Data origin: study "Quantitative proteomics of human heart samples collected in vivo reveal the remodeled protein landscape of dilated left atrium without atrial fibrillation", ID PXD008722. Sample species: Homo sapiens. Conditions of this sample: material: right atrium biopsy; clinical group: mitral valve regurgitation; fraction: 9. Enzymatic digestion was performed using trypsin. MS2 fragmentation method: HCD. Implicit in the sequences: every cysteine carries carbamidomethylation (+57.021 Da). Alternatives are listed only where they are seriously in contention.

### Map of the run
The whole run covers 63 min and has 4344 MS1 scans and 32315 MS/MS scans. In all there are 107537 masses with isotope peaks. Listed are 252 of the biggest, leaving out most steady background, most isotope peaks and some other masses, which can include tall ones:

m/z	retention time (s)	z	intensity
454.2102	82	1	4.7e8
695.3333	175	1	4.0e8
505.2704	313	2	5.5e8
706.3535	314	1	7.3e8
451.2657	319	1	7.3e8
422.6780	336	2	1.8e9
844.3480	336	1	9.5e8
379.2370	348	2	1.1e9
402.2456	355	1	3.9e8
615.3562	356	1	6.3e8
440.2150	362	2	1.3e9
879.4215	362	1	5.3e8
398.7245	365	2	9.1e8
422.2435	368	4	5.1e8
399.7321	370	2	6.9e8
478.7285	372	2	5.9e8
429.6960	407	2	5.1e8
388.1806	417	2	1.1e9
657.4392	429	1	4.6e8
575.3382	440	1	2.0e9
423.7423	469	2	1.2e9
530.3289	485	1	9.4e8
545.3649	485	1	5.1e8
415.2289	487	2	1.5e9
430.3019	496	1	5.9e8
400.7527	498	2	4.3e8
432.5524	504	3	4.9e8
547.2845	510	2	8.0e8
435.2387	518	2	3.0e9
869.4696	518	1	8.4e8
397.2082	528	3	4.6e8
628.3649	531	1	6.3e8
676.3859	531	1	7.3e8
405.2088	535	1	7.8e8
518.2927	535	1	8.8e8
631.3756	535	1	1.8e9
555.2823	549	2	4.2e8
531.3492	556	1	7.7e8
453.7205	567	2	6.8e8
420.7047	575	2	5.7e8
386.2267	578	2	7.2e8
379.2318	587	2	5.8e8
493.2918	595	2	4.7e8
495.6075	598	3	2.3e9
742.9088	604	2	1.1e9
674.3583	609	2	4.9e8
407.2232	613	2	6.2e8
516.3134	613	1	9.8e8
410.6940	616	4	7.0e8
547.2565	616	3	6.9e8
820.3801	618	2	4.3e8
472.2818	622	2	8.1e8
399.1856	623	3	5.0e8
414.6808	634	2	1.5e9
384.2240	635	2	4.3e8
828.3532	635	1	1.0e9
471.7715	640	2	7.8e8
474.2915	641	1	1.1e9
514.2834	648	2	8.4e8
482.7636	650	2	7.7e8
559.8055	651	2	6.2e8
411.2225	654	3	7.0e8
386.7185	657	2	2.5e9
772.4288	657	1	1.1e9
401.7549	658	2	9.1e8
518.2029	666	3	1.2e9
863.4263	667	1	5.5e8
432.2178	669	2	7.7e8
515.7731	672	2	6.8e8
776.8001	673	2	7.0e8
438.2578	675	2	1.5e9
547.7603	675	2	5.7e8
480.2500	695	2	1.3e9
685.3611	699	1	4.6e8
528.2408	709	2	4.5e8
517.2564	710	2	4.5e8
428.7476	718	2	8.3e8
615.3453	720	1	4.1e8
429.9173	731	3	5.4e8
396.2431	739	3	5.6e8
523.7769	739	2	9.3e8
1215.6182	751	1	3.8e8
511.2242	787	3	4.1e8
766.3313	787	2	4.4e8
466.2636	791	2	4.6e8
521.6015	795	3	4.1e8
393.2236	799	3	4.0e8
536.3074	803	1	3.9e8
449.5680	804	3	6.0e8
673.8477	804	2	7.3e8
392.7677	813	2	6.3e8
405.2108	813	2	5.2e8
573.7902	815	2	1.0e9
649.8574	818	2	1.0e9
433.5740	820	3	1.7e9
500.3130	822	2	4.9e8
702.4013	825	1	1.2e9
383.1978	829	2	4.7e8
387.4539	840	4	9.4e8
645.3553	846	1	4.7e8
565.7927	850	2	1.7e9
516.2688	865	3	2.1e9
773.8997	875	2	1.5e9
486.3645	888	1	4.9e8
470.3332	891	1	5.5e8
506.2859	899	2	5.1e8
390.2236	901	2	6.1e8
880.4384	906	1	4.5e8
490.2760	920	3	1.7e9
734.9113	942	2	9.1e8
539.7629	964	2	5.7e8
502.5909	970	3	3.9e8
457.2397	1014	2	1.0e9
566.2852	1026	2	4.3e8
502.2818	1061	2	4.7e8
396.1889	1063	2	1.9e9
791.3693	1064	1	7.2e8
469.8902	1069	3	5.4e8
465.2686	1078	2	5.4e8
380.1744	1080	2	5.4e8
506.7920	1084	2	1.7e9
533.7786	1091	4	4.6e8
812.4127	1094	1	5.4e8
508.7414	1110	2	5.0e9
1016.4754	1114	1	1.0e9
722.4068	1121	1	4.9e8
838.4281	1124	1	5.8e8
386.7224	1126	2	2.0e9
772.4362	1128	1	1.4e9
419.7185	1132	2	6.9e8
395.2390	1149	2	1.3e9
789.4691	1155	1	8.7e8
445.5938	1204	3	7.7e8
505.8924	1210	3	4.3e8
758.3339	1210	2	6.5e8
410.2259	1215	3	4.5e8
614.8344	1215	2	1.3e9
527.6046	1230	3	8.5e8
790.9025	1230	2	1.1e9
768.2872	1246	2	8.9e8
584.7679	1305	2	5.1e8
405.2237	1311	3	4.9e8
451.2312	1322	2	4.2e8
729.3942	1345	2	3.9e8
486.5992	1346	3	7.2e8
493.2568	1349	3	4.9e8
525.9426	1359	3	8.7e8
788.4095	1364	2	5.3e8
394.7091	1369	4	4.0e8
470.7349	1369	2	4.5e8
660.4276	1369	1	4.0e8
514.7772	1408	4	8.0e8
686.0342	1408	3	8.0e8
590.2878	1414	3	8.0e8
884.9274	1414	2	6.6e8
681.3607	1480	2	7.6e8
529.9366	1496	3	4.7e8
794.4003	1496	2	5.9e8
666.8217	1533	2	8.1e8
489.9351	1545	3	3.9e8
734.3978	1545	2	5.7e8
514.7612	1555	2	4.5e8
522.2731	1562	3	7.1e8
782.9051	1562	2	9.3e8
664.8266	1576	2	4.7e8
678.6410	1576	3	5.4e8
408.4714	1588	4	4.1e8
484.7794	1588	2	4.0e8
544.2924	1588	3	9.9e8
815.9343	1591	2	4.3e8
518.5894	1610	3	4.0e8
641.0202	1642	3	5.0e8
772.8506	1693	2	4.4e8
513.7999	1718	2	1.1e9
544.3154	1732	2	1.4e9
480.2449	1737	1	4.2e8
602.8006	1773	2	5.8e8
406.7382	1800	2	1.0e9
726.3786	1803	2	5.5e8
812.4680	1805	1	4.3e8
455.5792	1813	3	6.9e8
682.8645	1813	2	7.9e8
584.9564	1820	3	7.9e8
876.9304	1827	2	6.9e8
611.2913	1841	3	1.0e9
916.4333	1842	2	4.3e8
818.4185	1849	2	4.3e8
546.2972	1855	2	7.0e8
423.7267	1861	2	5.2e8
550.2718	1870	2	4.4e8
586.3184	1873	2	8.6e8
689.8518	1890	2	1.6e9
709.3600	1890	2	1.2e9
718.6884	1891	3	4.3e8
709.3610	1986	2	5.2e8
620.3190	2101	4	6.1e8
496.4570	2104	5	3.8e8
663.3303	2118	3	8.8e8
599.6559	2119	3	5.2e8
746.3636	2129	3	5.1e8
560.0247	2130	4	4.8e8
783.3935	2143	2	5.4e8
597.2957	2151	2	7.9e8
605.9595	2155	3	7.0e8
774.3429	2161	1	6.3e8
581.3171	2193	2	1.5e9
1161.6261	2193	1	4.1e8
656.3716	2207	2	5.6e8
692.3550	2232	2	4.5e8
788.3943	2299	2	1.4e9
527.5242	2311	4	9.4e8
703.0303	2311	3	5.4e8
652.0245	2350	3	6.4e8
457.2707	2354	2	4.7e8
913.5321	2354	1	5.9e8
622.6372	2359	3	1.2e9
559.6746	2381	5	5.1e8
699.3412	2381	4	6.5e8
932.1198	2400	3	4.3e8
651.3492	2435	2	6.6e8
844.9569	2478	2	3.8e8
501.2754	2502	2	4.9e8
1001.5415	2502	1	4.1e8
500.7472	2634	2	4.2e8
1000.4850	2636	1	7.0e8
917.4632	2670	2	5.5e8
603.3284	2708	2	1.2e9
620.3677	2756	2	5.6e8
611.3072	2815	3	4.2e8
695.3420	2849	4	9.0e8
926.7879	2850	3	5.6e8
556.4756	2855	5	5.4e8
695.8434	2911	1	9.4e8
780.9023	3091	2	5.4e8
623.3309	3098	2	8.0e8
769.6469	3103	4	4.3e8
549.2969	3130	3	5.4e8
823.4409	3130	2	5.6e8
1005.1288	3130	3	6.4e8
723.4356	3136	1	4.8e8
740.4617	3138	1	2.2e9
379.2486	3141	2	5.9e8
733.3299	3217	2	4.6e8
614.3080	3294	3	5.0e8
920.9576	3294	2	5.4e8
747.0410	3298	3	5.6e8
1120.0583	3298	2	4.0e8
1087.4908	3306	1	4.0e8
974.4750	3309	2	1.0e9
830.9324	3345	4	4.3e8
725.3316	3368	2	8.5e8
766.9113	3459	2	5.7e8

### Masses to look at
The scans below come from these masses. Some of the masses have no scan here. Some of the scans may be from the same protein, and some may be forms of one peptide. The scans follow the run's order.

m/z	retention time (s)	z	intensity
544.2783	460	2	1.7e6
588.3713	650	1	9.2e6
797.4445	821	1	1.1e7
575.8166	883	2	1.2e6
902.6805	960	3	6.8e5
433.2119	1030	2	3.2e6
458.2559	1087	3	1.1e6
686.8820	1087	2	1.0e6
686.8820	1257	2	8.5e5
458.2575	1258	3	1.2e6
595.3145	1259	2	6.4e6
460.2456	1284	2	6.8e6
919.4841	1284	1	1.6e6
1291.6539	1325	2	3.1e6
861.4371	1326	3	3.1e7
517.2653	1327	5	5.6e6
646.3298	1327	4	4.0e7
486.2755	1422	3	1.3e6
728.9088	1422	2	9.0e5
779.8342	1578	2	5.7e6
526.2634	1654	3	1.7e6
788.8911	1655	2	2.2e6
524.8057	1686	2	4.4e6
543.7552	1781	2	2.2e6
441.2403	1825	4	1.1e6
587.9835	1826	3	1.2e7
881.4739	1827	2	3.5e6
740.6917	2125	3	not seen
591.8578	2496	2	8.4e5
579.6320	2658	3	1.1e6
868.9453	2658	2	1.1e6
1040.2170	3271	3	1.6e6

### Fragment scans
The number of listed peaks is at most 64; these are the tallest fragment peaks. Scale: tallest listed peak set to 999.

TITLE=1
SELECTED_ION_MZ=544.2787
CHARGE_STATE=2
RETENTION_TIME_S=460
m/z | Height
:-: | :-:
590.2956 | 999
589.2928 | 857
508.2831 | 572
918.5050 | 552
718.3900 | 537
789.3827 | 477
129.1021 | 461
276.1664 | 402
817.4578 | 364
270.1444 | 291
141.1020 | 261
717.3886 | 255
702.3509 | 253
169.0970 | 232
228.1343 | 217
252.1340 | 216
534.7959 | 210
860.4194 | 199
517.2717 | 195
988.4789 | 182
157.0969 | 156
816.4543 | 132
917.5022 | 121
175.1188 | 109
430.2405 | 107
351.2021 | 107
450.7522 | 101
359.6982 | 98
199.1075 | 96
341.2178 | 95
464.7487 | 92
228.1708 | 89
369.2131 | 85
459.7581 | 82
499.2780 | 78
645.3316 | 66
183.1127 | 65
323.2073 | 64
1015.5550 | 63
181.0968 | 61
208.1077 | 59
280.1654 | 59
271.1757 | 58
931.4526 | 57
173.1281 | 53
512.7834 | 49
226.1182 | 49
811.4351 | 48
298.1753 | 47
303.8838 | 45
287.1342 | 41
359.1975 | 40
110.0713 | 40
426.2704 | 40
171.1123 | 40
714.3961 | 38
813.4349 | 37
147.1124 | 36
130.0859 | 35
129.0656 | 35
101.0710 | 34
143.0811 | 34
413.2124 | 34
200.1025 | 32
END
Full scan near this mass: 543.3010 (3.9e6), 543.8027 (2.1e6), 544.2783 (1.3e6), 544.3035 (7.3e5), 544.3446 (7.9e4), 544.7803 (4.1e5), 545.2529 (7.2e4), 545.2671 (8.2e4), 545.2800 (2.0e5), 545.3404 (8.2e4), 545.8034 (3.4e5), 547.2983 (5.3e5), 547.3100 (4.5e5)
Explained peaks:
101.07	imm. Q
129.10	a2
157.10	b2
175.12	y1
200.10	internal-GAA
228.13	b3
287.13	internal-GAAS
413.21	y4-NH3
430.24	y4
517.27	y5
645.33	y6
702.35	y7
789.38	y8
860.42	y9
931.45	y10
988.48	y11
Leading candidate: VGAASGQSPTGR (prob. 99%)
Source protein: Isoform 4 of FH1/FH2 domain-containing protein 3 (FHOD3, Q2V2M9-4)
Likely interfering peptide: APTVKPSETR, charge 2, m/z 543.30; its peaks: b2 169.10, b3 270.14, y2 276.17, b4 369.21, y5 589.29, y6 717.39, y7 816.45, y8 917.50

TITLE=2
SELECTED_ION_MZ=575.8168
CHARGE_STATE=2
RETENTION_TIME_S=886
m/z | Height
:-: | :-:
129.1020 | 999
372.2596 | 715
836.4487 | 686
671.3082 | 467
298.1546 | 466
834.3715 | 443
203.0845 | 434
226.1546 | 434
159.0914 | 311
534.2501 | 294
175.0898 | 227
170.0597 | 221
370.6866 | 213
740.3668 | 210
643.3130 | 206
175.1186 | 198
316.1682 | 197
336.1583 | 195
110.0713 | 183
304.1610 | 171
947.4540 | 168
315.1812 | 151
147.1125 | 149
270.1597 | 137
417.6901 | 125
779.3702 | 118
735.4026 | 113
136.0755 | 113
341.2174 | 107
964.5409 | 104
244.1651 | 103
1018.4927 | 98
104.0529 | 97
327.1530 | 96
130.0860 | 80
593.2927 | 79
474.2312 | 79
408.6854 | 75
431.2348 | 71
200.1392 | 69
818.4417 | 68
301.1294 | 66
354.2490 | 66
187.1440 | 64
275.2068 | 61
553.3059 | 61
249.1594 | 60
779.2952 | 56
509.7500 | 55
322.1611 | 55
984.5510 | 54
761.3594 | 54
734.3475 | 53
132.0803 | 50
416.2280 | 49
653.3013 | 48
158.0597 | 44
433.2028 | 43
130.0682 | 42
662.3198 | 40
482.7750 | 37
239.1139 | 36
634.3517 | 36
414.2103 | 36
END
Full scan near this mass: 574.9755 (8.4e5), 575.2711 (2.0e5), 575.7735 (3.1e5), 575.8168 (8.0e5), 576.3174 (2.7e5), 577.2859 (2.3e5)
Explained peaks:
129.10	y1-H2O
130.09	y1-NH3
147.11	y1
159.09	imm. W
275.21	y2
298.15	b2-NH3
315.18	b2
354.25	y3-H2O
372.26	y3
416.23	b3
482.78	y8 2+
634.35	y5
735.40	y6
761.36	b6-H2O
779.37	b6
818.44	y7-H2O
836.45	y7
964.54	y8
Leading candidate: WKTTFDPKK (prob. 99%)
Source protein: Plasma protease C1 inhibitor (SERPING1, P05155)

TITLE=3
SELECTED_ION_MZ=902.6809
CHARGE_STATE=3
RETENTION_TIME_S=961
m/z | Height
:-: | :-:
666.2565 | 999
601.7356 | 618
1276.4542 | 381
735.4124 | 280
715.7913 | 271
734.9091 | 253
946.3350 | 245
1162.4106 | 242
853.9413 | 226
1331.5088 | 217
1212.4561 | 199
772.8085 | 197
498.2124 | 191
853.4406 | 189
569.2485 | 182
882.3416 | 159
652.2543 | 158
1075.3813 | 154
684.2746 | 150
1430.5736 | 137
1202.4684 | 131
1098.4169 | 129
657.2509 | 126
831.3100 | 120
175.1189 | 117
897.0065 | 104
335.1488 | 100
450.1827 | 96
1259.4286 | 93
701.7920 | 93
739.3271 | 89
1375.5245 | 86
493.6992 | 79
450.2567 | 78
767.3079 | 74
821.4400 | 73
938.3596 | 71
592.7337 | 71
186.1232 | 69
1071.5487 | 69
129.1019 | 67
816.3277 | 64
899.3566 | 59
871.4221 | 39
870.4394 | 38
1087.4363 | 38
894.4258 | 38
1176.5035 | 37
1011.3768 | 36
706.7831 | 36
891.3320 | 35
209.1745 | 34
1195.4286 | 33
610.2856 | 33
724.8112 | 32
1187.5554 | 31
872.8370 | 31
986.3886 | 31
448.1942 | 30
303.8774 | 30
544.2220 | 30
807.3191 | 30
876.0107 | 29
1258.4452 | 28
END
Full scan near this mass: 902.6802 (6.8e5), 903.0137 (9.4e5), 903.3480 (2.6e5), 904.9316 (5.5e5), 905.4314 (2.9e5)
Explained peaks:
129.10	a2
175.12	y1
335.15	y2
450.18	b7 2+
450.26	b4
493.70	b8 2+
498.21	y3
544.22	b9 2+
569.25	y4
592.73	b10-H2O 2+
601.74	b10 2+
610.29	b5
657.25	b11-H2O 2+
666.26	b11 2+
684.27	y5
706.78	b12-H2O 2+
715.79	b12 2+
739.33	b6
767.31	y6-CH4SO
772.81	b13 2+
807.32	b14-H2O 2+
816.33	b14 2+
831.31	y6
882.34	y7-CH4SO
897.01	precursor-NH3 3+
899.36	b7
938.36	b16 2+
946.34	y7
986.39	b8
1011.38	y8-CH4SO
1075.38	y8
1087.44	b9
1098.42	y9-CH4SO
1162.41	y9
1202.47	b10
1212.46	y10-CH4SO
1258.45	y10-H2O
1259.43	y10-NH3
1276.45	y10
1331.51	b11
1375.52	y11
1430.57	b12
Leading candidate: VGRHCECSTDEVNSEDM[+15.9949]DAYCR (prob. 99%)
Source protein: Integrin beta-1 (ITGB1, P05556)

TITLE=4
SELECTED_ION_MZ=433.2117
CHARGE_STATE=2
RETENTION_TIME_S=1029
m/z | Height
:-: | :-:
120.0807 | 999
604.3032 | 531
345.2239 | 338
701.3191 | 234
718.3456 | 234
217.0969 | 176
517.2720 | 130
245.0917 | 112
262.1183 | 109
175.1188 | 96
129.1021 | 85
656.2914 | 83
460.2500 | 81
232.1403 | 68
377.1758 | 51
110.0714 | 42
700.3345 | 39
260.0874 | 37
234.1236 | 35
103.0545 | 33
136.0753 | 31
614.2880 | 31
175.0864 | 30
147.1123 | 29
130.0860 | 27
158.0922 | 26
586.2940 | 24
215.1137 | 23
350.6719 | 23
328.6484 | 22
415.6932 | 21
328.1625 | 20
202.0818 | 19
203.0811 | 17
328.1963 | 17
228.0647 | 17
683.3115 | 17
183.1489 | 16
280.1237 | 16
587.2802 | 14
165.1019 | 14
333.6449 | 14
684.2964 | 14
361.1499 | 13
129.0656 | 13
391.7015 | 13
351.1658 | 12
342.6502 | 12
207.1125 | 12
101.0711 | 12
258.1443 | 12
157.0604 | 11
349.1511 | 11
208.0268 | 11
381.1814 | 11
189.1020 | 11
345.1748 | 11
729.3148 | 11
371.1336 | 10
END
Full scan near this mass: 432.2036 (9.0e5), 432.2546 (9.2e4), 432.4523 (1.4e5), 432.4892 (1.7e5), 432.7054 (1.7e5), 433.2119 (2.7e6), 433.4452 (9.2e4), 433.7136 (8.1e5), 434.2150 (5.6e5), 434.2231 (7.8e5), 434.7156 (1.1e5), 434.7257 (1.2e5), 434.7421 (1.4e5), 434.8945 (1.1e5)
Explained peaks:
120.08	imm. F
158.09	y1-NH3
175.12	y1
202.08	internal-NS
215.11	y2-NH3
232.14	y2
234.12	a2
245.09	b2-NH3
260.09	internal-SGD
262.12	b2
328.20	y3-NH3
345.22	y3
349.15	b3
350.67	y7-H2O 2+
351.17	y7-NH3 2+
460.25	y4
517.27	y5
586.29	y6-H2O
587.28	y6-NH3
604.30	y6
700.33	y7-H2O
701.32	y7-NH3
718.35	y7
Leading candidate: FNSGDLGR (prob. 99%)
Source protein: Isoform 4 of FH1/FH2 domain-containing protein 3 (FHOD3, Q2V2M9-4) (or a close relative)

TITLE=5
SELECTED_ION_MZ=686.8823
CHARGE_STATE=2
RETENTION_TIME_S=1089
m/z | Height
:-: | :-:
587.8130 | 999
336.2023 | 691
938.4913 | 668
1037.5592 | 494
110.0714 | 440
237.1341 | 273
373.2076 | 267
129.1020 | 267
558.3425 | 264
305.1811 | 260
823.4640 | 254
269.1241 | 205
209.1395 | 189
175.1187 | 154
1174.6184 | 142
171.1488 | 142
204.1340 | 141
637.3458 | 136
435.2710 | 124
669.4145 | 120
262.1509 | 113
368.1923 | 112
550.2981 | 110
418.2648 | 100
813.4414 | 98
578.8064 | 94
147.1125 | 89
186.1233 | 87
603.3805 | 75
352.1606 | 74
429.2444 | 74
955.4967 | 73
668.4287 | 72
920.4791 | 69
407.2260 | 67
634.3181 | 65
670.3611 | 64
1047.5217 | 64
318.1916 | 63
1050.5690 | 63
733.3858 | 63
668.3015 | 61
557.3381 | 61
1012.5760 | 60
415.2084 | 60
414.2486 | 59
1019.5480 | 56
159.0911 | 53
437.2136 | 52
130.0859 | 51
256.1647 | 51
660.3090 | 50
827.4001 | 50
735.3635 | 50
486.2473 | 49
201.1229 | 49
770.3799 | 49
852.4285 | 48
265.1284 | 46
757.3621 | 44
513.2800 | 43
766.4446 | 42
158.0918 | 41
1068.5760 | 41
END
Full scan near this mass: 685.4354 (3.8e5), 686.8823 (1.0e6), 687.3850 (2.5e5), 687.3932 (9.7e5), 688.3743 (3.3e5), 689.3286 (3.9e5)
Explained peaks:
110.07	imm. H
129.10	y1-H2O
130.09	y1-NH3
147.11	y1
171.15	a2
186.12	y2-H2O
204.13	y2
209.14	internal-VH-CO
237.13	internal-VH
305.18	y3
318.19	b3-H2O
336.20	b3
352.16	internal-HVN[+0.9840]
418.26	y4
435.27	b4
550.30	b5
578.81	y11-H2O 2+
587.81	y11 2+
603.38	y6
637.35	y12 2+
766.44	y7
770.38	b7
823.46	y8
827.40	b8
920.48	y9-H2O
938.49	y9
955.50	b9
1019.55	y10-H2O
1037.56	y10
1050.57	b10-H2O
1068.58	b10
1174.62	y11
Leading candidate: VVHVN[+0.9840]GYGKITGK (prob. 99%)
Source protein: Dihydrolipoyl dehydrogenase, mitochondrial (DLD, P09622)

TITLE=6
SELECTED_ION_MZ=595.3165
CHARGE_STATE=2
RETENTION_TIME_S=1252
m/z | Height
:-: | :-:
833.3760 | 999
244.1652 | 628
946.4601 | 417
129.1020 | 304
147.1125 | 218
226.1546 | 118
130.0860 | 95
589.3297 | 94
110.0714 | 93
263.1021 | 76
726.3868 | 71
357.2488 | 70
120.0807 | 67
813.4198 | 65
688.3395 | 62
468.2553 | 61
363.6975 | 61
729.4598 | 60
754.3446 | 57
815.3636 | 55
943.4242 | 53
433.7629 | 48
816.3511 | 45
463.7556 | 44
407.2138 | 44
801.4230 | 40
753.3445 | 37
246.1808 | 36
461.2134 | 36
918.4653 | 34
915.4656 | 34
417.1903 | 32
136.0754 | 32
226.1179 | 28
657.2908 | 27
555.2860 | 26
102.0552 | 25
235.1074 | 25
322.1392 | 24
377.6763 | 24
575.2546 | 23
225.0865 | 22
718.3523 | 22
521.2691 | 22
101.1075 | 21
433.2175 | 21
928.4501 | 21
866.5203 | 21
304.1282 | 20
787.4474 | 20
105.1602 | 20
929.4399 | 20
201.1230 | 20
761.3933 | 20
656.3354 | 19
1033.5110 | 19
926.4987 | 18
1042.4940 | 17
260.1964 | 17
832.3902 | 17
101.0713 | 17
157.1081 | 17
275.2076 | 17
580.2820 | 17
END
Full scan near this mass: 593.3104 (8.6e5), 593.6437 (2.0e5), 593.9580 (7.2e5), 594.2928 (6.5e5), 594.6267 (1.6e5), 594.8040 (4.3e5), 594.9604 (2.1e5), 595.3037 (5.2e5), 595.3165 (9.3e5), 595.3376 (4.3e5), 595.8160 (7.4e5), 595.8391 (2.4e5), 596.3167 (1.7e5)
Explained peaks:
101.11	imm. K
129.10	y1-H2O
130.09	y1-NH3
136.08	imm. Y
147.11	y1
226.15	y2-H2O
244.17	y2
357.25	y3
417.19	b7 2+
468.26	b4
555.29	b5
718.35	b6
815.36	b7-H2O
816.35	b7-NH3
833.38	b7
918.47	a8
928.45	b8-H2O
929.44	b8-NH3
946.46	b8
1033.51	y9
Leading candidate: RPVDSYDIPK (prob. 99%)
Source protein: LIM domain only protein 7 (LMO7, Q8WWI1)

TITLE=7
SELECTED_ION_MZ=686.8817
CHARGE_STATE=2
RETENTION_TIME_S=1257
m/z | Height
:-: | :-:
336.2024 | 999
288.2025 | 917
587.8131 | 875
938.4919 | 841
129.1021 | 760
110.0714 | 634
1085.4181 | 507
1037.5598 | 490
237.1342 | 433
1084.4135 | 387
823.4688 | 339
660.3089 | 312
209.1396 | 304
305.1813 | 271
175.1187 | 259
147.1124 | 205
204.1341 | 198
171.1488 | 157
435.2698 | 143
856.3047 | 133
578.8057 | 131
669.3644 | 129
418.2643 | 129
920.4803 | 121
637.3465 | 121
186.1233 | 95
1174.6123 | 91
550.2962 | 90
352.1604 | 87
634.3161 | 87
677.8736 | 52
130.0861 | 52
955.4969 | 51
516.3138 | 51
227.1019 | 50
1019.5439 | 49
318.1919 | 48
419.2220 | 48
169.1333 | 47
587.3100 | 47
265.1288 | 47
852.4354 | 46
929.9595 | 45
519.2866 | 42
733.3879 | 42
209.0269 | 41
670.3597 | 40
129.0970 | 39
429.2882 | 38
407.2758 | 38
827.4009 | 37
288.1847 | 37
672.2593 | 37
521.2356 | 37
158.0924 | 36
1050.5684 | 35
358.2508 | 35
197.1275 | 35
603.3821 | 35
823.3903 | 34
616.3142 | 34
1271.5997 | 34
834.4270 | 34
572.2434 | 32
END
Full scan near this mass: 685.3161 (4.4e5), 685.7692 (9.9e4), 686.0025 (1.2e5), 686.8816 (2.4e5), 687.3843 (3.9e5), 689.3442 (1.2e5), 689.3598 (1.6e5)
The same precursor as scan 5, but 3 min later. The peaks in common include scan 5's y4, y6, y8, y9, y10, y11, y11 2+ and y12 2+.
Explained peaks:
110.07	imm. H
129.10	y1-H2O
130.09	y1-NH3
147.11	y1
171.15	a2
186.12	y2-H2O
204.13	y2
209.14	internal-VH-CO
237.13	internal-VH
305.18	y3
318.19	b3-H2O
336.20	b3
352.16	internal-HVN[+0.9840]
407.28	a4
418.26	y4
435.27	b4
519.29	y10 2+
550.30	b5
578.81	y11-H2O 2+
587.81	y11 2+
603.38	y6
637.35	y12 2+
677.87	precursor-H2O 2+
823.47	y8
827.40	b8
920.48	y9-H2O
938.49	y9
955.50	b9
1019.54	y10-H2O
1037.56	y10
1050.57	b10-H2O
1174.61	y11
Leading candidate: VVHVN[+0.9840]GYGKITGK (prob. 99%)
Source protein: Dihydrolipoyl dehydrogenase, mitochondrial (DLD, P09622)

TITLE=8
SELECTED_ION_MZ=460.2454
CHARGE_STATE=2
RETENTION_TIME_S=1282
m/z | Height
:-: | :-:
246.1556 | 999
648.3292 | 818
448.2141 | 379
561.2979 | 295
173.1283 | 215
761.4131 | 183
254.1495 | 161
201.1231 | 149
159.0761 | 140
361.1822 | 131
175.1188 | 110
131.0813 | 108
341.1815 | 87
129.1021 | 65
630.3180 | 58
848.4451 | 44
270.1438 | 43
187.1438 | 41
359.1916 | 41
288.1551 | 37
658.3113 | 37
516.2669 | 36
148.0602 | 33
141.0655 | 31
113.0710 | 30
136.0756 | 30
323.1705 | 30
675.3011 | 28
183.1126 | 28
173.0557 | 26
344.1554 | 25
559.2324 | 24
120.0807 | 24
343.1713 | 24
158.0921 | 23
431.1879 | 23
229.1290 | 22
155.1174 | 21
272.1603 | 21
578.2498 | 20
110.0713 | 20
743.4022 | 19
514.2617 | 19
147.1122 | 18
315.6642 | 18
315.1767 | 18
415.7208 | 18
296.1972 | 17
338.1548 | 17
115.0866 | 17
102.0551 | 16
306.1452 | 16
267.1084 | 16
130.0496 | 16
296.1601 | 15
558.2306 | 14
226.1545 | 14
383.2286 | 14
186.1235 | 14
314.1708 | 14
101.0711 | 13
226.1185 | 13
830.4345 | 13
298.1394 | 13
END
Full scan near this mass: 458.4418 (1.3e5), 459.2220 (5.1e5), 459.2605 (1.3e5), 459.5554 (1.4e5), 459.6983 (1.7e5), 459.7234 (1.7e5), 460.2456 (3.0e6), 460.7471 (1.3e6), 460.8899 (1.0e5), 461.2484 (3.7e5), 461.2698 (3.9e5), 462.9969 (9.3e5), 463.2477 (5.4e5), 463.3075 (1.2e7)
Explained peaks:
102.06	imm. E
131.08	a2
141.07	b2-H2O
158.09	y1-NH3
159.08	b2
173.13	internal-SL-CO
175.12	y1
183.11	internal-SL-H2O
201.12	internal-SL
254.15	b3-H2O
270.14	internal-SLS-H2O
272.16	b3
288.16	internal-SLS
315.66	y5-H2O 2+
341.18	b4-H2O
359.19	b4
415.72	y7-H2O 2+
561.30	y4
630.32	y5-H2O
648.33	y5
743.40	y6-H2O
761.41	y6
830.43	y7-H2O
848.45	y7
Leading candidate: ASLSEKER (prob. 90%)
Source protein: Isoform 4 of FH1/FH2 domain-containing protein 3 (FHOD3, Q2V2M9-4) (or a close relative)

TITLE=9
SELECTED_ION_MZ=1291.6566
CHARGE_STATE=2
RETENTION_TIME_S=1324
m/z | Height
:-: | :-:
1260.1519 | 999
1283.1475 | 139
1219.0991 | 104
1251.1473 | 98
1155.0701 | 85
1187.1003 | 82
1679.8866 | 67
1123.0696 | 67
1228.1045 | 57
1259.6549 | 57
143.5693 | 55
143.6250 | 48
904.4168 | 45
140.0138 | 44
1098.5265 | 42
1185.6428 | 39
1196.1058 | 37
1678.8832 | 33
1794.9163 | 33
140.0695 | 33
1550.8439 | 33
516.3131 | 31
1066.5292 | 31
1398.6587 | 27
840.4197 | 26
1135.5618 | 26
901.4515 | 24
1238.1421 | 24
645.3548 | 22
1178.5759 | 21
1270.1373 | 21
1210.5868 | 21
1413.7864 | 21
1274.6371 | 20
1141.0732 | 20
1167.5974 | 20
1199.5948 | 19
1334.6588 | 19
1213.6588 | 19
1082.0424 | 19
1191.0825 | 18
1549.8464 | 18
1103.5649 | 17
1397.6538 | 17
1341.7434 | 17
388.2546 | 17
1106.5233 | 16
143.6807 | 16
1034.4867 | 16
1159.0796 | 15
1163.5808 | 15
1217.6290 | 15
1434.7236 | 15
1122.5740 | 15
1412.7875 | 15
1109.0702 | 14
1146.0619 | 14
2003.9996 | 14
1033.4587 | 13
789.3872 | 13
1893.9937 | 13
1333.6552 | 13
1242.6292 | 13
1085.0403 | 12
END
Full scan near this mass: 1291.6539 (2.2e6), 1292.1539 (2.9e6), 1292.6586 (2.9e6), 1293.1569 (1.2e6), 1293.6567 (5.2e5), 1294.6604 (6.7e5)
Explained peaks:
388.25	y3
516.31	y4
645.35	y5
789.39	b7
840.42	b8-CH4SO
904.42	b8
1033.46	b9
1106.52	b10-CH4SO
1146.06	b20-NH3 2+
1185.64	y10
1259.65	precursor-CH4SO 2+
1283.15	precursor-NH3 2+
1333.66	b12-CH4SO
1334.66	b12-CH4SO isotope
1341.74	y11
1397.65	b12
1398.66	b12 isotope
1412.79	y12
1413.79	y12 isotope
1549.85	y13
1550.84	y13 isotope
1678.88	y14
1679.89	y14 isotope
2004.00	y17-NH3
Leading candidate: GKQTM[+15.9949]QVDEHARPQTTLEQLQK (prob. 90%)
Source protein: 3-ketoacyl-CoA thiolase, mitochondrial (ACAA2, P42765)

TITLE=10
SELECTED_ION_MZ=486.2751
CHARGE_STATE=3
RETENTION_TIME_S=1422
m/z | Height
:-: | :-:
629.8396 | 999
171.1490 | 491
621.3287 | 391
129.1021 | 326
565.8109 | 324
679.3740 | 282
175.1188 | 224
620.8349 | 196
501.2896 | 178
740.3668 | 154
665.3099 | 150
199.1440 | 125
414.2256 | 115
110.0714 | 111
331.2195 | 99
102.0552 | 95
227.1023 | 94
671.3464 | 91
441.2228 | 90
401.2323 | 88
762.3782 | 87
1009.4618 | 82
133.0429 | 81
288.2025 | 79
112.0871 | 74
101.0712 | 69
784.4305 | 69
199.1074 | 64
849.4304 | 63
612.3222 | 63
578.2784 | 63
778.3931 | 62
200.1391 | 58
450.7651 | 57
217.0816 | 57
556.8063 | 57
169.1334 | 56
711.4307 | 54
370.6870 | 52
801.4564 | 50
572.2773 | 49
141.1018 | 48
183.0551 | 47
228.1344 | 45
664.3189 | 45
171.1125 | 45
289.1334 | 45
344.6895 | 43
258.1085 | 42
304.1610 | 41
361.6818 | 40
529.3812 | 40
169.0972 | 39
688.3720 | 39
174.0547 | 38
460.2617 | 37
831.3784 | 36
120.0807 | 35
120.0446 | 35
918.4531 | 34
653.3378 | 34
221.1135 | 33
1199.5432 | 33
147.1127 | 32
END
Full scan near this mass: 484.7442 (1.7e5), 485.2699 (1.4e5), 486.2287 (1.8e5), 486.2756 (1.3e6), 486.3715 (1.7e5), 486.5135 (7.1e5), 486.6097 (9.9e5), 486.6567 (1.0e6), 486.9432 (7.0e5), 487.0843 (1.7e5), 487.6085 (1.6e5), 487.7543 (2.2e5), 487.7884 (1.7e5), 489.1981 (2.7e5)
Explained peaks:
101.07	imm. Q
102.06	imm. E
112.09	imm. R-NH3
171.15	a2
175.12	y1
199.14	b2
200.14	internal-VQ-CO
228.13	internal-VQ
258.11	internal-QE
331.22	y2
344.69	y5 2+
401.23	y6 2+
450.77	y7 2+
460.26	y3
501.29	y8 2+
556.81	y9-H2O 2+
565.81	y9 2+
572.28	y4-NH3
620.83	y10-H2O 2+
621.33	y10-NH3 2+
629.84	y10 2+
671.35	y5-NH3
679.37	y11 2+
688.37	y5
784.43	y6-NH3
801.46	y6
Leading candidate: VVQETVLVEERR (prob. 99%)
Source protein: Band 4.1-like protein 3 (EPB41L3, Q9Y2J2)

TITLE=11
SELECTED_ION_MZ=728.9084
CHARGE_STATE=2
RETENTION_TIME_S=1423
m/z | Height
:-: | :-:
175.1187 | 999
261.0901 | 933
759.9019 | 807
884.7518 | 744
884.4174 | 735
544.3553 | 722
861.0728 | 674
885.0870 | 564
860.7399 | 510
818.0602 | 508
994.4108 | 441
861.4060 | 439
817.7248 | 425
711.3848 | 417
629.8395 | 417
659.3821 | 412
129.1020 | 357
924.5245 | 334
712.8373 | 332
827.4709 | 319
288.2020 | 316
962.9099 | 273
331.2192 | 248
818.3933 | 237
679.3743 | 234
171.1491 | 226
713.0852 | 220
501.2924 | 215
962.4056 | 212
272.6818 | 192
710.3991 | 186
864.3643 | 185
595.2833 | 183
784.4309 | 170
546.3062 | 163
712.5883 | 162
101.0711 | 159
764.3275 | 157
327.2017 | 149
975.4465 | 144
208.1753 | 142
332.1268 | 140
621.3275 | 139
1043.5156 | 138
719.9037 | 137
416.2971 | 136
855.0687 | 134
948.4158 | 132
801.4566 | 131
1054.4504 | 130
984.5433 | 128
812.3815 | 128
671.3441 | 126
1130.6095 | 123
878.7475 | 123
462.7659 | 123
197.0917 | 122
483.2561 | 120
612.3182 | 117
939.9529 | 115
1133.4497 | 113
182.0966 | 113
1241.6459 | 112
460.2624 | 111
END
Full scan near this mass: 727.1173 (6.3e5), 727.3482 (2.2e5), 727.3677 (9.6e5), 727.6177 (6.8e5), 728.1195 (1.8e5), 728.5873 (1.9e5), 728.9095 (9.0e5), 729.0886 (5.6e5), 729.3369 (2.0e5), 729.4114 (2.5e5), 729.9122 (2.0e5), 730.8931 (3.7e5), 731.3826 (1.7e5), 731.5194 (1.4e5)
Same neutral mass as scan 10, at another charge and at about the same time. The peaks in common include that scan's y1, y2, y3, y6, y8 2+, y10 2+ and y11 2+.
Explained peaks:
101.07	imm. Q
171.15	a2
175.12	y1
327.20	b3
331.22	y2
460.26	y3
501.29	y8 2+
621.33	y10-NH3 2+
629.84	y10 2+
671.34	y5-NH3
679.37	y11 2+
719.90	precursor-H2O 2+
784.43	y6-NH3
801.46	y6
984.54	y8-NH3
1130.61	y9
1241.65	y10-NH3
Leading candidate: VVQETVLVEERR (prob. 99%)
Source protein: Band 4.1-like protein 3 (EPB41L3, Q9Y2J2)

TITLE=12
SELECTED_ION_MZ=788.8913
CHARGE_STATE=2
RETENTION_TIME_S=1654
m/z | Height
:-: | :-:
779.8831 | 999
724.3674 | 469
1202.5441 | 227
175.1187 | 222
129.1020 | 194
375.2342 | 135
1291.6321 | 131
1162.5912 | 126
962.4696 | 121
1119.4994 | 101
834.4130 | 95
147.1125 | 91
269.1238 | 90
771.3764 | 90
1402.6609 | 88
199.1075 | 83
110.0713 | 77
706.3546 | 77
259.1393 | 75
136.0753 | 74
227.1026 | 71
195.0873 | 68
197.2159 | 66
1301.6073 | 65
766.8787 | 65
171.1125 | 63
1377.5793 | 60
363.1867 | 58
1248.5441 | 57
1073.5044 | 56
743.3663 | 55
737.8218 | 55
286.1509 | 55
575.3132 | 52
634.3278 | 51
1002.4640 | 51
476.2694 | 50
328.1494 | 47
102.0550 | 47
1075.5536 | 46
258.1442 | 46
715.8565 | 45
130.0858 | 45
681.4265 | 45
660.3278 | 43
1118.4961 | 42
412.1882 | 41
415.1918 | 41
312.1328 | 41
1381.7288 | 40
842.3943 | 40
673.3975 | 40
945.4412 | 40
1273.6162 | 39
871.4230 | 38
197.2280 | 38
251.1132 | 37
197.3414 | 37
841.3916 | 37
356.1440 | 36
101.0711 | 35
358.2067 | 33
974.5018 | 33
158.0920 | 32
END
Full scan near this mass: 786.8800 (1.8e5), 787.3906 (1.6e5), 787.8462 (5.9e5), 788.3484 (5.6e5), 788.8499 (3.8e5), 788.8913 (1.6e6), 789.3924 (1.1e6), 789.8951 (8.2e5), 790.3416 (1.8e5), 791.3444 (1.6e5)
Explained peaks:
101.07	imm. Q
102.06	a1
158.09	y1-NH3
175.12	y1
259.14	y2-NH3
269.12	b2-NH3
286.15	b2
358.21	y3-NH3
375.23	y3
415.19	b3
575.31	y5
706.35	y6
715.86	y12-NH3 2+
724.37	y12 2+
743.37	b6
779.88	precursor-H2O 2+
834.41	y7
871.42	b7
945.44	y8-NH3
962.47	y8
1002.46	b8
1073.50	b9
1075.55	y9
1162.59	y10
1202.54	b10
1273.62	y11-H2O
1291.63	y11
1301.61	b11
1402.66	b12
Leading candidate: ERESLQQMAEVTR (prob. 99%)
Source protein: Glucosidase 2 subunit beta (PRKCSH, P14314)
Likely interfering peptide: TPEEGGYSYDISEK, charge 2, m/z 787.85; its peaks: y1 147.11, b2 199.11, b3 328.15, y3 363.19, y4 476.27, y7 841.39, y10 1118.50

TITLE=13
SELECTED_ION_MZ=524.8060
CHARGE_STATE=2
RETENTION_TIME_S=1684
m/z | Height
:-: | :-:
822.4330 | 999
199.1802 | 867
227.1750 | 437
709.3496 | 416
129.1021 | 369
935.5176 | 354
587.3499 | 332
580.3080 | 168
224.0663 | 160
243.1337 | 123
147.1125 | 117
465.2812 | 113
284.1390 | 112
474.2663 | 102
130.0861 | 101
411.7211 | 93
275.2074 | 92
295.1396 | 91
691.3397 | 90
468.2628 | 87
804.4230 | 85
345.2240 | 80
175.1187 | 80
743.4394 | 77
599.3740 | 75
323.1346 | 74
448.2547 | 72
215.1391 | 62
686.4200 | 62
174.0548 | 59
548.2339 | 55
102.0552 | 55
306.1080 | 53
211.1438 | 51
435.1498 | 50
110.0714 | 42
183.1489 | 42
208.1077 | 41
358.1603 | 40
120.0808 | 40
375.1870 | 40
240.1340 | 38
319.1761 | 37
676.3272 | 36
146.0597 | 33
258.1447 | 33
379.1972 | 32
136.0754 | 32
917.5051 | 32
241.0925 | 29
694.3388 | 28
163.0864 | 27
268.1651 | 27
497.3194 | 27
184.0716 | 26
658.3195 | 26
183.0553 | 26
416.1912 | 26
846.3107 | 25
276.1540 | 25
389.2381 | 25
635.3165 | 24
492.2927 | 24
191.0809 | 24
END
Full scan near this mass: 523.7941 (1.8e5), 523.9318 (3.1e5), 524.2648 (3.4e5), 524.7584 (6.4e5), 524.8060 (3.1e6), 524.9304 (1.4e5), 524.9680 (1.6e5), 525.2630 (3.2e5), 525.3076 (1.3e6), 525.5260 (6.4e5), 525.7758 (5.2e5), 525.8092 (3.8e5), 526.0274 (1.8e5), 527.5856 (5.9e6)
Explained peaks:
102.06	imm. E
129.10	y1-H2O
130.09	y1-NH3
147.11	y1
199.18	a2
215.14	internal-IE-CO
227.18	b2
243.13	internal-IE
275.21	y2
306.11	internal-DW[+3.9949]
319.18	internal-W[+3.9949]K
358.16	internal-IED
411.72	y6 2+
435.15	internal-EDW[+3.9949]
448.25	y3-NH3
465.28	y3
468.26	y7 2+
548.23	internal-IEDW[+3.9949]
580.31	y4
691.34	y5-H2O
709.35	y5
804.42	y6-H2O
822.43	y6
917.51	y7-H2O
935.52	y7
Leading candidate: ILIEDW[+3.9949]KK (prob. 90%)
Source protein: Glucosidase 2 subunit beta (PRKCSH, P14314)

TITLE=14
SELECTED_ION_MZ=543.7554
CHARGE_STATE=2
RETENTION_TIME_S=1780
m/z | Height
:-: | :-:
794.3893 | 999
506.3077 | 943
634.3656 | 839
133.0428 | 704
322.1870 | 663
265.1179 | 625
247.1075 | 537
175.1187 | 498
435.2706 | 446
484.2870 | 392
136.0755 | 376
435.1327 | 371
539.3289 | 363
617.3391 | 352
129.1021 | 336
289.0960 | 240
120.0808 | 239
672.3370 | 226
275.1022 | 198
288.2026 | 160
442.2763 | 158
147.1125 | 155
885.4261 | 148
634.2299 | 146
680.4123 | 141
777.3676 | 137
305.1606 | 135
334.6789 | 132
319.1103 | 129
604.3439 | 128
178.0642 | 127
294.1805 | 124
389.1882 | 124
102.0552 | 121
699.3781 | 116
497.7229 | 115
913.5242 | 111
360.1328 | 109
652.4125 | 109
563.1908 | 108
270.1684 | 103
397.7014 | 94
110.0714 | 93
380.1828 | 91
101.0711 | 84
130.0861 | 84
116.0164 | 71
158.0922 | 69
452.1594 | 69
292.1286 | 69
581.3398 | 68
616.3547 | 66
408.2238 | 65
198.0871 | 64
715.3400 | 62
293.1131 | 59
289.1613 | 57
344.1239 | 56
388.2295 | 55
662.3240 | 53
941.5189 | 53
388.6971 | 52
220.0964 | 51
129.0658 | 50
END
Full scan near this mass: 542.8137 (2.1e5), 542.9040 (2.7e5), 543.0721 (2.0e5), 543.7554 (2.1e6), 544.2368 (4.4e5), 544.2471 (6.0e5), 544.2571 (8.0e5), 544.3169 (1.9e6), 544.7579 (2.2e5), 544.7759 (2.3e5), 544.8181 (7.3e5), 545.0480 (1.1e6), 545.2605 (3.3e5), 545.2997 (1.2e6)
Explained peaks:
101.07	imm. Q
102.06	a1
120.08	imm. F
133.04	imm. C(cam)
136.08	imm. Y
158.09	y1-NH3
175.12	y1
265.12	a2
275.10	b2-H2O
289.10	internal-CQ
293.11	b2
305.16	y2-NH3
322.19	y2
360.13	internal-CQA
389.19	y6-NH3 2+
397.70	y6 2+
435.13	b3-H2O
435.27	y3
452.16	internal-YCQ
506.31	y4
563.19	b4-H2O
617.34	y5-NH3
634.23	b5-H2O
634.37	y5
777.37	y6-NH3
794.39	y6
Leading candidate: EYCQAIFR (prob. 99%)
Source protein: Reversion-inducing cysteine-rich protein with Kazal motifs (RECK, O95980)
Likely interfering peptide: LRVDPVNFK, charge 2, m/z 544.32; its peaks: y1 147.11, y2 294.18, y3 408.22, b4 484.29, b5 581.34, y5 604.34, b6 680.41, b8 941.52

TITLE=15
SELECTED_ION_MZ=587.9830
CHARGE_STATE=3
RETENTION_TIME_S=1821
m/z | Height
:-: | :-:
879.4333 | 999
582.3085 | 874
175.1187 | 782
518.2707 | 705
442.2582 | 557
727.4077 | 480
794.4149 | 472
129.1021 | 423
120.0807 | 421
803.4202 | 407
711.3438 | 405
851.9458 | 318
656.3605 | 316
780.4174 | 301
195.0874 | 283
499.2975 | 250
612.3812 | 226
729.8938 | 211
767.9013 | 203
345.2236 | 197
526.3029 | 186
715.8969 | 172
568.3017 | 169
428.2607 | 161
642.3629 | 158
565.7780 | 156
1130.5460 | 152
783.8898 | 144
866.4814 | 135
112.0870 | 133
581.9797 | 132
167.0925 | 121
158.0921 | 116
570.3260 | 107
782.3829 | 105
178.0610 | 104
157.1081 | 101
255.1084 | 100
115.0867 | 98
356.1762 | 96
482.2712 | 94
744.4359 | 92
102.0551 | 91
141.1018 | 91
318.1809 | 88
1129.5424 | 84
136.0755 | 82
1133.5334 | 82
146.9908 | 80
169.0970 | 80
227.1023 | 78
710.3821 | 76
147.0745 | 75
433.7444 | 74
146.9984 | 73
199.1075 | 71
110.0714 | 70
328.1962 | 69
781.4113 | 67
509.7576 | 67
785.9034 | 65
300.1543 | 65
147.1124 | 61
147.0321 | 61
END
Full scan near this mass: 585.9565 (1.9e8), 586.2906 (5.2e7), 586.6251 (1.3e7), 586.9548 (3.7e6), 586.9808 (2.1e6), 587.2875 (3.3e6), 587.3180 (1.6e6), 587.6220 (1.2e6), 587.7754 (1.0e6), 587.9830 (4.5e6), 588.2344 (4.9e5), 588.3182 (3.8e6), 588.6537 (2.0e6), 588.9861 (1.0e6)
Explained peaks:
102.06	imm. E
112.09	imm. R-NH3
120.08	imm. F
136.08	imm. Y
141.10	internal-PA-CO
157.11	y1-H2O
158.09	b3 2+
169.10	internal-PA
175.12	y1
356.18	y5 2+
433.74	b8-NH3 2+
442.26	b8 2+
482.27	b5-NH3
499.30	b5
509.76	y8-NH3 2+
518.27	y8 2+
526.30	b10 2+
581.98	precursor-H2O 3+
582.31	precursor-NH3 3+
612.38	b6
656.36	b12 2+
710.38	b7-NH3
711.34	y5
727.41	b7
729.89	b13 2+
767.90	y13 2+
782.38	y6
785.90	b14-NH3 2+
794.41	b14 2+
803.42	y14 2+
866.48	b8-NH3
879.43	y7
1133.53	y9-NH3
Leading candidate: RASALIDRPAPYFER (prob. 99%)
Source protein: Band 4.1-like protein 3 (EPB41L3, Q9Y2J2)

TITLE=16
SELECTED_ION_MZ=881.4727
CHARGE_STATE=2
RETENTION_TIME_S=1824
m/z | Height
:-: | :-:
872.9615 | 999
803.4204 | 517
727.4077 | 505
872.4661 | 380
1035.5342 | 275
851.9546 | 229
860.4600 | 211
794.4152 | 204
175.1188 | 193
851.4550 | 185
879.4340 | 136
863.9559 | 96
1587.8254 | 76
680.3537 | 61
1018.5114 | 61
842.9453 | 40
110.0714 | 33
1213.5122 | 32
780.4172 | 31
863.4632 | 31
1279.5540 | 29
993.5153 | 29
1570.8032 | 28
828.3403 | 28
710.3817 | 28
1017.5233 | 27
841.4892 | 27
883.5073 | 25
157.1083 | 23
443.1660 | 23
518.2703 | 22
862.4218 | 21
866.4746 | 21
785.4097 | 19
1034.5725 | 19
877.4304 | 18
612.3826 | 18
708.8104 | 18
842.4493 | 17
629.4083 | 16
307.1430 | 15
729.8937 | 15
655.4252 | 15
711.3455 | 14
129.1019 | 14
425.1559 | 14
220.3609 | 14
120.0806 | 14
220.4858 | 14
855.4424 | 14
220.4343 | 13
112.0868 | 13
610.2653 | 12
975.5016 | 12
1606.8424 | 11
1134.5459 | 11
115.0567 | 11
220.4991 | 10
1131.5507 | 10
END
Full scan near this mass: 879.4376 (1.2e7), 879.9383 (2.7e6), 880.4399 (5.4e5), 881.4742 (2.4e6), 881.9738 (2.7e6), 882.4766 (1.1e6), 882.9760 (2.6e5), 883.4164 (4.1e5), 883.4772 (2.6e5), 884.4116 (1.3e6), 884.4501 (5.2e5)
Same neutral mass as scan 15, at another charge and at about the same time. Shared peaks include that scan's b7, b13 2+, b14 2+, y1, y5, y7, y8 2+ and y14 2+.
Explained peaks:
112.09	imm. R-NH3
120.08	imm. F
157.11	y1-H2O
175.12	y1
518.27	y8 2+
612.38	b6
680.35	y11-NH3 2+
710.38	b7-NH3
711.35	y5
727.41	b7
729.89	b13 2+
785.41	b14-H2O 2+
794.42	b14 2+
803.42	y14 2+
866.47	b8-NH3
872.47	precursor-H2O 2+
872.96	precursor-NH3 2+
879.43	y7
883.51	b8
1017.52	y8-H2O
1018.51	y8-NH3
1034.57	b10-NH3
1035.53	y8
1570.80	b14-NH3
1587.83	b14
Leading candidate: RASALIDRPAPYFER (prob. 99%)
Source protein: Band 4.1-like protein 3 (EPB41L3, Q9Y2J2)

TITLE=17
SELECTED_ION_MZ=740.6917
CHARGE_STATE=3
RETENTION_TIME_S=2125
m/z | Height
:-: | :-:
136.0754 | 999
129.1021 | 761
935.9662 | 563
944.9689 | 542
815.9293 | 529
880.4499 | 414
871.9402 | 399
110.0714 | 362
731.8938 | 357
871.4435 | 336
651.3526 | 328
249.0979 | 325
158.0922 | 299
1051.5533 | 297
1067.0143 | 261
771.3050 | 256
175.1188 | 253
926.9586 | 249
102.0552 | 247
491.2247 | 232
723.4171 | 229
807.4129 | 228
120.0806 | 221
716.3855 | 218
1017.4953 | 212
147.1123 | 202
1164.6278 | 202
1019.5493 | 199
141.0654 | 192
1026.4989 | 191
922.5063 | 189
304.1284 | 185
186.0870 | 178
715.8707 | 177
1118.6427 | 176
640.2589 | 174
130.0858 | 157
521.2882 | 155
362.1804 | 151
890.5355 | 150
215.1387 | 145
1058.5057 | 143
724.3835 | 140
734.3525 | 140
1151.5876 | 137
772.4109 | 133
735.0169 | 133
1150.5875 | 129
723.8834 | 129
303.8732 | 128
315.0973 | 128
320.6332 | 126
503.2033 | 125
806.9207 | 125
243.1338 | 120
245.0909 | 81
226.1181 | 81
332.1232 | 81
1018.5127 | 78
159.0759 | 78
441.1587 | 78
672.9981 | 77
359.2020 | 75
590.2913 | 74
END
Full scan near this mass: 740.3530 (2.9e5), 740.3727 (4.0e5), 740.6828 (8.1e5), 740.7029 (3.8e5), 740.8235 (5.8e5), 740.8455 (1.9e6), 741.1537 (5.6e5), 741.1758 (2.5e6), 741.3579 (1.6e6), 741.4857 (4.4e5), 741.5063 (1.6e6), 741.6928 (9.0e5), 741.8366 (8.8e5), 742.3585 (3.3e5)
Explained peaks: no assignments
Leading candidate: no reliable match

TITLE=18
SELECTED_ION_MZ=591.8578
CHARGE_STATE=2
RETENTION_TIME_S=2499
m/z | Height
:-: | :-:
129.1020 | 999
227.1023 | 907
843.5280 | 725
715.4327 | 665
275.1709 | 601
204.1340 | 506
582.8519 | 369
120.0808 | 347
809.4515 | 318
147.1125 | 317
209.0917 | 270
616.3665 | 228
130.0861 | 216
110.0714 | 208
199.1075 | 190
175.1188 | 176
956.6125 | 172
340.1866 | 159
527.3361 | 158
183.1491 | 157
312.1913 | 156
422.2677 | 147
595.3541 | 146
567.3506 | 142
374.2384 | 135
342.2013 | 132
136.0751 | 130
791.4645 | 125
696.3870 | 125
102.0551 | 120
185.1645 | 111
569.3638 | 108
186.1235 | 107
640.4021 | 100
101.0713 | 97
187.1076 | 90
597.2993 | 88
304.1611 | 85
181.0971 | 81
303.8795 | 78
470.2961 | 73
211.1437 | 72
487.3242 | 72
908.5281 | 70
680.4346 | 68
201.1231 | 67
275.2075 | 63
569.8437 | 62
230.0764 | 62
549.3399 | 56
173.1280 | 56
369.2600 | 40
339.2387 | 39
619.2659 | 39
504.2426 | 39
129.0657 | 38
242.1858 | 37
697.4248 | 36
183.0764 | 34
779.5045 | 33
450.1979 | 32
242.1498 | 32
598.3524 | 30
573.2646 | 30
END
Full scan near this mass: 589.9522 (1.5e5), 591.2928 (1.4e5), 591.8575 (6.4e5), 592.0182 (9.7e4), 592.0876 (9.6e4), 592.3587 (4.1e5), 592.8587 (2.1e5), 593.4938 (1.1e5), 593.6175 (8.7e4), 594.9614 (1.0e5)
Explained peaks:
101.07	internal-AG-CO
102.06	a1
129.07	internal-AG
129.10	y1-H2O
130.09	y1-NH3
147.11	y1
183.15	internal-PI-CO
186.12	y2-H2O
187.11	y2-NH3
199.11	a2
204.13	y2
209.09	b2-H2O
211.14	internal-PI
227.10	b2
242.19	internal-IK
275.17	y3
312.19	a3
339.24	internal-PIK
340.19	b3
342.20	internal-VEL
374.24	y4
422.27	y8 2+
470.30	y5-NH3
487.32	y5
527.34	y10 2+
549.34	b5-H2O
567.35	b5
582.85	precursor-H2O 2+
598.35	y6-H2O
616.37	y6
680.43	internal-PIKVEL
696.39	b6
697.42	y7-H2O
715.43	y7
791.46	b7-H2O
843.53	y8
956.61	y9
Leading candidate: [+27.9949]-TPIKVELVAGK (prob. 90%)
Source protein: CDGSH iron-sulfur domain-containing protein 3, mitochondrial (CISD3, P0C7P0)

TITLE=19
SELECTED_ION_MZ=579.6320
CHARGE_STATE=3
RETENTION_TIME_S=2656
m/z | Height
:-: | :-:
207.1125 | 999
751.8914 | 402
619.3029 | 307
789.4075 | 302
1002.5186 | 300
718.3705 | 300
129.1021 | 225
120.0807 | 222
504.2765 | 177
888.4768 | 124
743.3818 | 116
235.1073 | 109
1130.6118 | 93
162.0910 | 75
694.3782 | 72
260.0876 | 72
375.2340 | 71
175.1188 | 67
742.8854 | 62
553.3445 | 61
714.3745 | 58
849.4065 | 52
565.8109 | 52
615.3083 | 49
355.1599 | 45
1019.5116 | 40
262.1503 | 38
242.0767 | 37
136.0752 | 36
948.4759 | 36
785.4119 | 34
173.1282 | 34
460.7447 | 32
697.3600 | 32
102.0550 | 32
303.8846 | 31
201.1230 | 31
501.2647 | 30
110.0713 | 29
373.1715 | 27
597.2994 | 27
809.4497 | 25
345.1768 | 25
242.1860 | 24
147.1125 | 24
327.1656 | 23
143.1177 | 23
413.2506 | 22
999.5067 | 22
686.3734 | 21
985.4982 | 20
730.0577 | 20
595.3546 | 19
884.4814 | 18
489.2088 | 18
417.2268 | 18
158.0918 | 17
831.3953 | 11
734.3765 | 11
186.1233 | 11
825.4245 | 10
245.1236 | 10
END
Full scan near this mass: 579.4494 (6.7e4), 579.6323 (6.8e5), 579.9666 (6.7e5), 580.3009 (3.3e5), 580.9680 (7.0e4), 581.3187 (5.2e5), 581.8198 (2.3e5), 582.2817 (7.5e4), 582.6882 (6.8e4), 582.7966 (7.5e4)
Explained peaks:
102.06	imm. E
120.08	imm. F
158.09	y1-NH3
173.13	internal-SL-CO
175.12	y1
201.12	internal-SL
207.11	a2
235.11	b2
242.08	internal-N[+0.9840]GS-H2O
242.19	internal-LK
245.12	y2-NH3
260.09	internal-N[+0.9840]GS
262.15	y2
373.17	internal-N[+0.9840]GSL
375.23	y3
413.25	internal-KNVA
504.28	y4
565.81	y10 2+
619.30	y5
694.38	y13 2+
718.37	y6
742.89	y14-H2O 2+
743.38	y14-NH3 2+
751.89	y14 2+
789.41	y7
825.42	y15 2+
831.40	b8-H2O
849.41	b8
888.48	y8
948.48	b9
985.50	y9-NH3
1002.52	y9
1019.51	b10
1130.61	y10
Leading candidate: SFN[+0.9840]GSLKNVAVDELSR (prob. 99%)
Source protein: Ribosyldihydronicotinamide dehydrogenase [quinone] (NQO2, P16083)

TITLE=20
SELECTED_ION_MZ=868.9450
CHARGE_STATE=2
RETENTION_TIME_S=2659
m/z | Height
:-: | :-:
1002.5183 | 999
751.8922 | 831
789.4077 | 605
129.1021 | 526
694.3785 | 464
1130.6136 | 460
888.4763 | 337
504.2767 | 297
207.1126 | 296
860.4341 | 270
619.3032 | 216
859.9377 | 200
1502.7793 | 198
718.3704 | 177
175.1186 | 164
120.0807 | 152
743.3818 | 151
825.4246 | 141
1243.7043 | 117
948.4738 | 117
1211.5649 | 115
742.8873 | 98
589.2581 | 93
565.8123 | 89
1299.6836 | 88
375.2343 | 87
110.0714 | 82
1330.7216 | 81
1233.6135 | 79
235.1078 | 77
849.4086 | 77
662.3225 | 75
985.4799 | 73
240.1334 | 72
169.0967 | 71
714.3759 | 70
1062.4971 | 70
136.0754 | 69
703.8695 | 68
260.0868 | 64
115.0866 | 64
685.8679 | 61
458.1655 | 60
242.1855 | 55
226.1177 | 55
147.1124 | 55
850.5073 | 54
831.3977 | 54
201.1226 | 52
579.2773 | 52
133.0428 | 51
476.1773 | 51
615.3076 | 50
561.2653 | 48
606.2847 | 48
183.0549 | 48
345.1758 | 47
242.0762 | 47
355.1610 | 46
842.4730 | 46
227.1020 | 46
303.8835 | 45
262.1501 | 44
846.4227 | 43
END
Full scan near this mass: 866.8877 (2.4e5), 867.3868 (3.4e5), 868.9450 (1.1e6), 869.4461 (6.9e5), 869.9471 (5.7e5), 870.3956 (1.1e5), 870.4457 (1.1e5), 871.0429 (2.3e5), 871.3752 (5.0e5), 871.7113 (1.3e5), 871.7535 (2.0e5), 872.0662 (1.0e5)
Same neutral mass as scan 19, at another charge and at about the same time. Shared peaks include scan 19's y7, y8, y9, y10, y10 2+, y13 2+, y14 2+ and y15 2+.
Explained peaks:
120.08	imm. F
175.12	y1
201.12	internal-SL
207.11	a2
235.11	b2
242.08	internal-N[+0.9840]GS-H2O
242.19	internal-LK
260.09	internal-N[+0.9840]GS
262.15	y2
375.23	y3
476.18	b5-H2O
504.28	y4
565.81	y10 2+
589.26	b6-H2O
619.30	y5
685.87	y13-NH3 2+
694.38	y13 2+
718.37	y6
742.89	y14-H2O 2+
743.38	y14-NH3 2+
751.89	y14 2+
789.41	y7
825.42	y15 2+
831.40	b8-H2O
849.41	b8
859.94	precursor-H2O 2+
860.43	precursor-NH3 2+
888.48	y8
948.47	b9
1002.52	y9
1130.61	y10
1233.61	b12
1243.70	y11
1330.72	y12
1502.78	y14
Leading candidate: SFN[+0.9840]GSLKNVAVDELSR (prob. 99%)
Source protein: Ribosyldihydronicotinamide dehydrogenase [quinone] (NQO2, P16083)

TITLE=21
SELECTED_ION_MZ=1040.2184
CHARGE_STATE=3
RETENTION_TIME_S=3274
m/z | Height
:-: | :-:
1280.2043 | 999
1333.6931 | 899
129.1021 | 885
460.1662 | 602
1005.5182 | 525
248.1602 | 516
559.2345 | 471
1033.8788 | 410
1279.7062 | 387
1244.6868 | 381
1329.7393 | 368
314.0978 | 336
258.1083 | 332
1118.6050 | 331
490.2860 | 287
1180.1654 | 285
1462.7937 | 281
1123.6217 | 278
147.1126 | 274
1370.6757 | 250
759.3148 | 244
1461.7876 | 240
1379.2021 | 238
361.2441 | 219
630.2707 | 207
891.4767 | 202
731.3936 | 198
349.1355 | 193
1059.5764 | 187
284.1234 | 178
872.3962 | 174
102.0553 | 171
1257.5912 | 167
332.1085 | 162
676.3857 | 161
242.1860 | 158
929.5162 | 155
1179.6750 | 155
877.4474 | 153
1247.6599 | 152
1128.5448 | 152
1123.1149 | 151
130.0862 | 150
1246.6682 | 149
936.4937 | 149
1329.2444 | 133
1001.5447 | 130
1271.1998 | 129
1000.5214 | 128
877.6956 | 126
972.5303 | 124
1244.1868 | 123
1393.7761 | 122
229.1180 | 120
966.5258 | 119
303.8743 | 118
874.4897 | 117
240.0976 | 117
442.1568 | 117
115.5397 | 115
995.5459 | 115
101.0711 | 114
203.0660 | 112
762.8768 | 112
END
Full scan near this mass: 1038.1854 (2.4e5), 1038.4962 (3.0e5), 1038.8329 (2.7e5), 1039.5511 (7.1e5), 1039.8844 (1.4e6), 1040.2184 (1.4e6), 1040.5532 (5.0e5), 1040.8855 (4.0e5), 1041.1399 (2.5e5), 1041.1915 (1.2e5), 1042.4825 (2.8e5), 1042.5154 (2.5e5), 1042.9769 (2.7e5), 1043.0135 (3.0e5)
Explained peaks:
101.07	imm. Q
102.06	imm. E
129.10	y1-H2O
130.09	y1-NH3
147.11	y1
203.07	b2
229.12	internal-VE
240.10	internal-EQ-H2O
242.19	internal-LK
248.16	y2
258.11	internal-EQ
314.10	b3-H2O
332.11	b3
361.24	y3
442.16	b4-H2O
460.17	b4
490.29	y4
559.23	b5
630.27	b6
676.39	y6
731.39	y13 2+
759.31	b7
762.88	b14-H2O 2+
872.40	b8
891.48	y8
1005.52	y9
1033.88	precursor-NH3 3+
1118.61	y10
1123.11	y20 2+
1123.62	y20 2+ isotope
1128.54	b10
1244.19	y22 2+
1244.69	y22 2+ isotope
1246.67	y11
1257.59	b11
1271.20	y23-NH3 2+
1279.71	y23 2+
1280.20	y23 2+ isotope
1329.24	y24 2+
1329.74	y24 2+ isotope
1333.69	y12
1370.68	b12
1461.79	y13
1462.79	y13 isotope
Leading candidate: DSEQVAELKQELATLKSQLNSQSVEITK as its M+2 isotope (prob. 99%)
Source protein: General vesicular transport factor p115 (USO1, O60763)

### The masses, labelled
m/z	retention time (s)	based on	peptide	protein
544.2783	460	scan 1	VGAASGQSPTGR	FHOD3
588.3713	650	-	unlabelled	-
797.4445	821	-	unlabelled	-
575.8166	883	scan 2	WKTTFDPKK	SERPING1
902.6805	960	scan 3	VGRHCECSTDEVNSEDM[+15.9949]DAYCR	ITGB1
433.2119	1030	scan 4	FNSGDLGR	FHOD3 (or a close relative)
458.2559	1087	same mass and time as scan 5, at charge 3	VVHVN[+0.9840]GYGKITGK	DLD
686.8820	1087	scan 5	VVHVN[+0.9840]GYGKITGK	DLD
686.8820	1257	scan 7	VVHVN[+0.9840]GYGKITGK	DLD
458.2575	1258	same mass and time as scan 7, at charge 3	VVHVN[+0.9840]GYGKITGK	DLD
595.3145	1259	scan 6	RPVDSYDIPK	LMO7
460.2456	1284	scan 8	ASLSEKER	FHOD3 (or a close relative)
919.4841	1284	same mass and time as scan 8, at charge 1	ASLSEKER	FHOD3 (or a close relative)
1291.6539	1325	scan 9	GKQTM[+15.9949]QVDEHARPQTTLEQLQK	ACAA2
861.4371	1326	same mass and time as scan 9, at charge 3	GKQTM[+15.9949]QVDEHARPQTTLEQLQK	ACAA2
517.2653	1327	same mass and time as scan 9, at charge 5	GKQTM[+15.9949]QVDEHARPQTTLEQLQK	ACAA2
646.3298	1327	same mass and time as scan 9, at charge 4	GKQTM[+15.9949]QVDEHARPQTTLEQLQK	ACAA2
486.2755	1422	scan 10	VVQETVLVEERR	EPB41L3
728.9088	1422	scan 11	VVQETVLVEERR	EPB41L3
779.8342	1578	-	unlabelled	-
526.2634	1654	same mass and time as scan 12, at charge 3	ERESLQQMAEVTR	PRKCSH
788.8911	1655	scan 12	ERESLQQMAEVTR	PRKCSH
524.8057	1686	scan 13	ILIEDW[+3.9949]KK	PRKCSH
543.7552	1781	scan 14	EYCQAIFR	RECK
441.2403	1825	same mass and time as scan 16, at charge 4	RASALIDRPAPYFER	EPB41L3
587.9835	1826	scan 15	RASALIDRPAPYFER	EPB41L3
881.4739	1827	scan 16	RASALIDRPAPYFER	EPB41L3
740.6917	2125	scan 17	unlabelled	-
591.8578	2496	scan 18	[+27.9949]-TPIKVELVAGK	CISD3
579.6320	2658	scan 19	SFN[+0.9840]GSLKNVAVDELSR	NQO2
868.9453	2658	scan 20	SFN[+0.9840]GSLKNVAVDELSR	NQO2
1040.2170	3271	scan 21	DSEQVAELKQELATLKSQLNSQSVEITK as its M+2 isotope	USO1

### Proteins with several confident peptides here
- Scans 1, 4 and 8: 3 peptides of Isoform 4 of FH1/FH2 domain-containing protein 3 (FHOD3, Q2V2M9-4). These scans cover residues 431-442, 799-806 and 944-951 of its 1622 residues. 2 of the peptides could also come from a close relative.
- Scans 10, 11, 15 and 16: 2 peptides of Band 4.1-like protein 3 (EPB41L3, Q9Y2J2). These scans cover residues 418-432 and 851-862 of its 1087 residues.
- Scans 12 and 13: 2 peptides of Glucosidase 2 subunit beta (PRKCSH, P14314). These scans cover residues 123-135 and 143-150 of its 528 residues.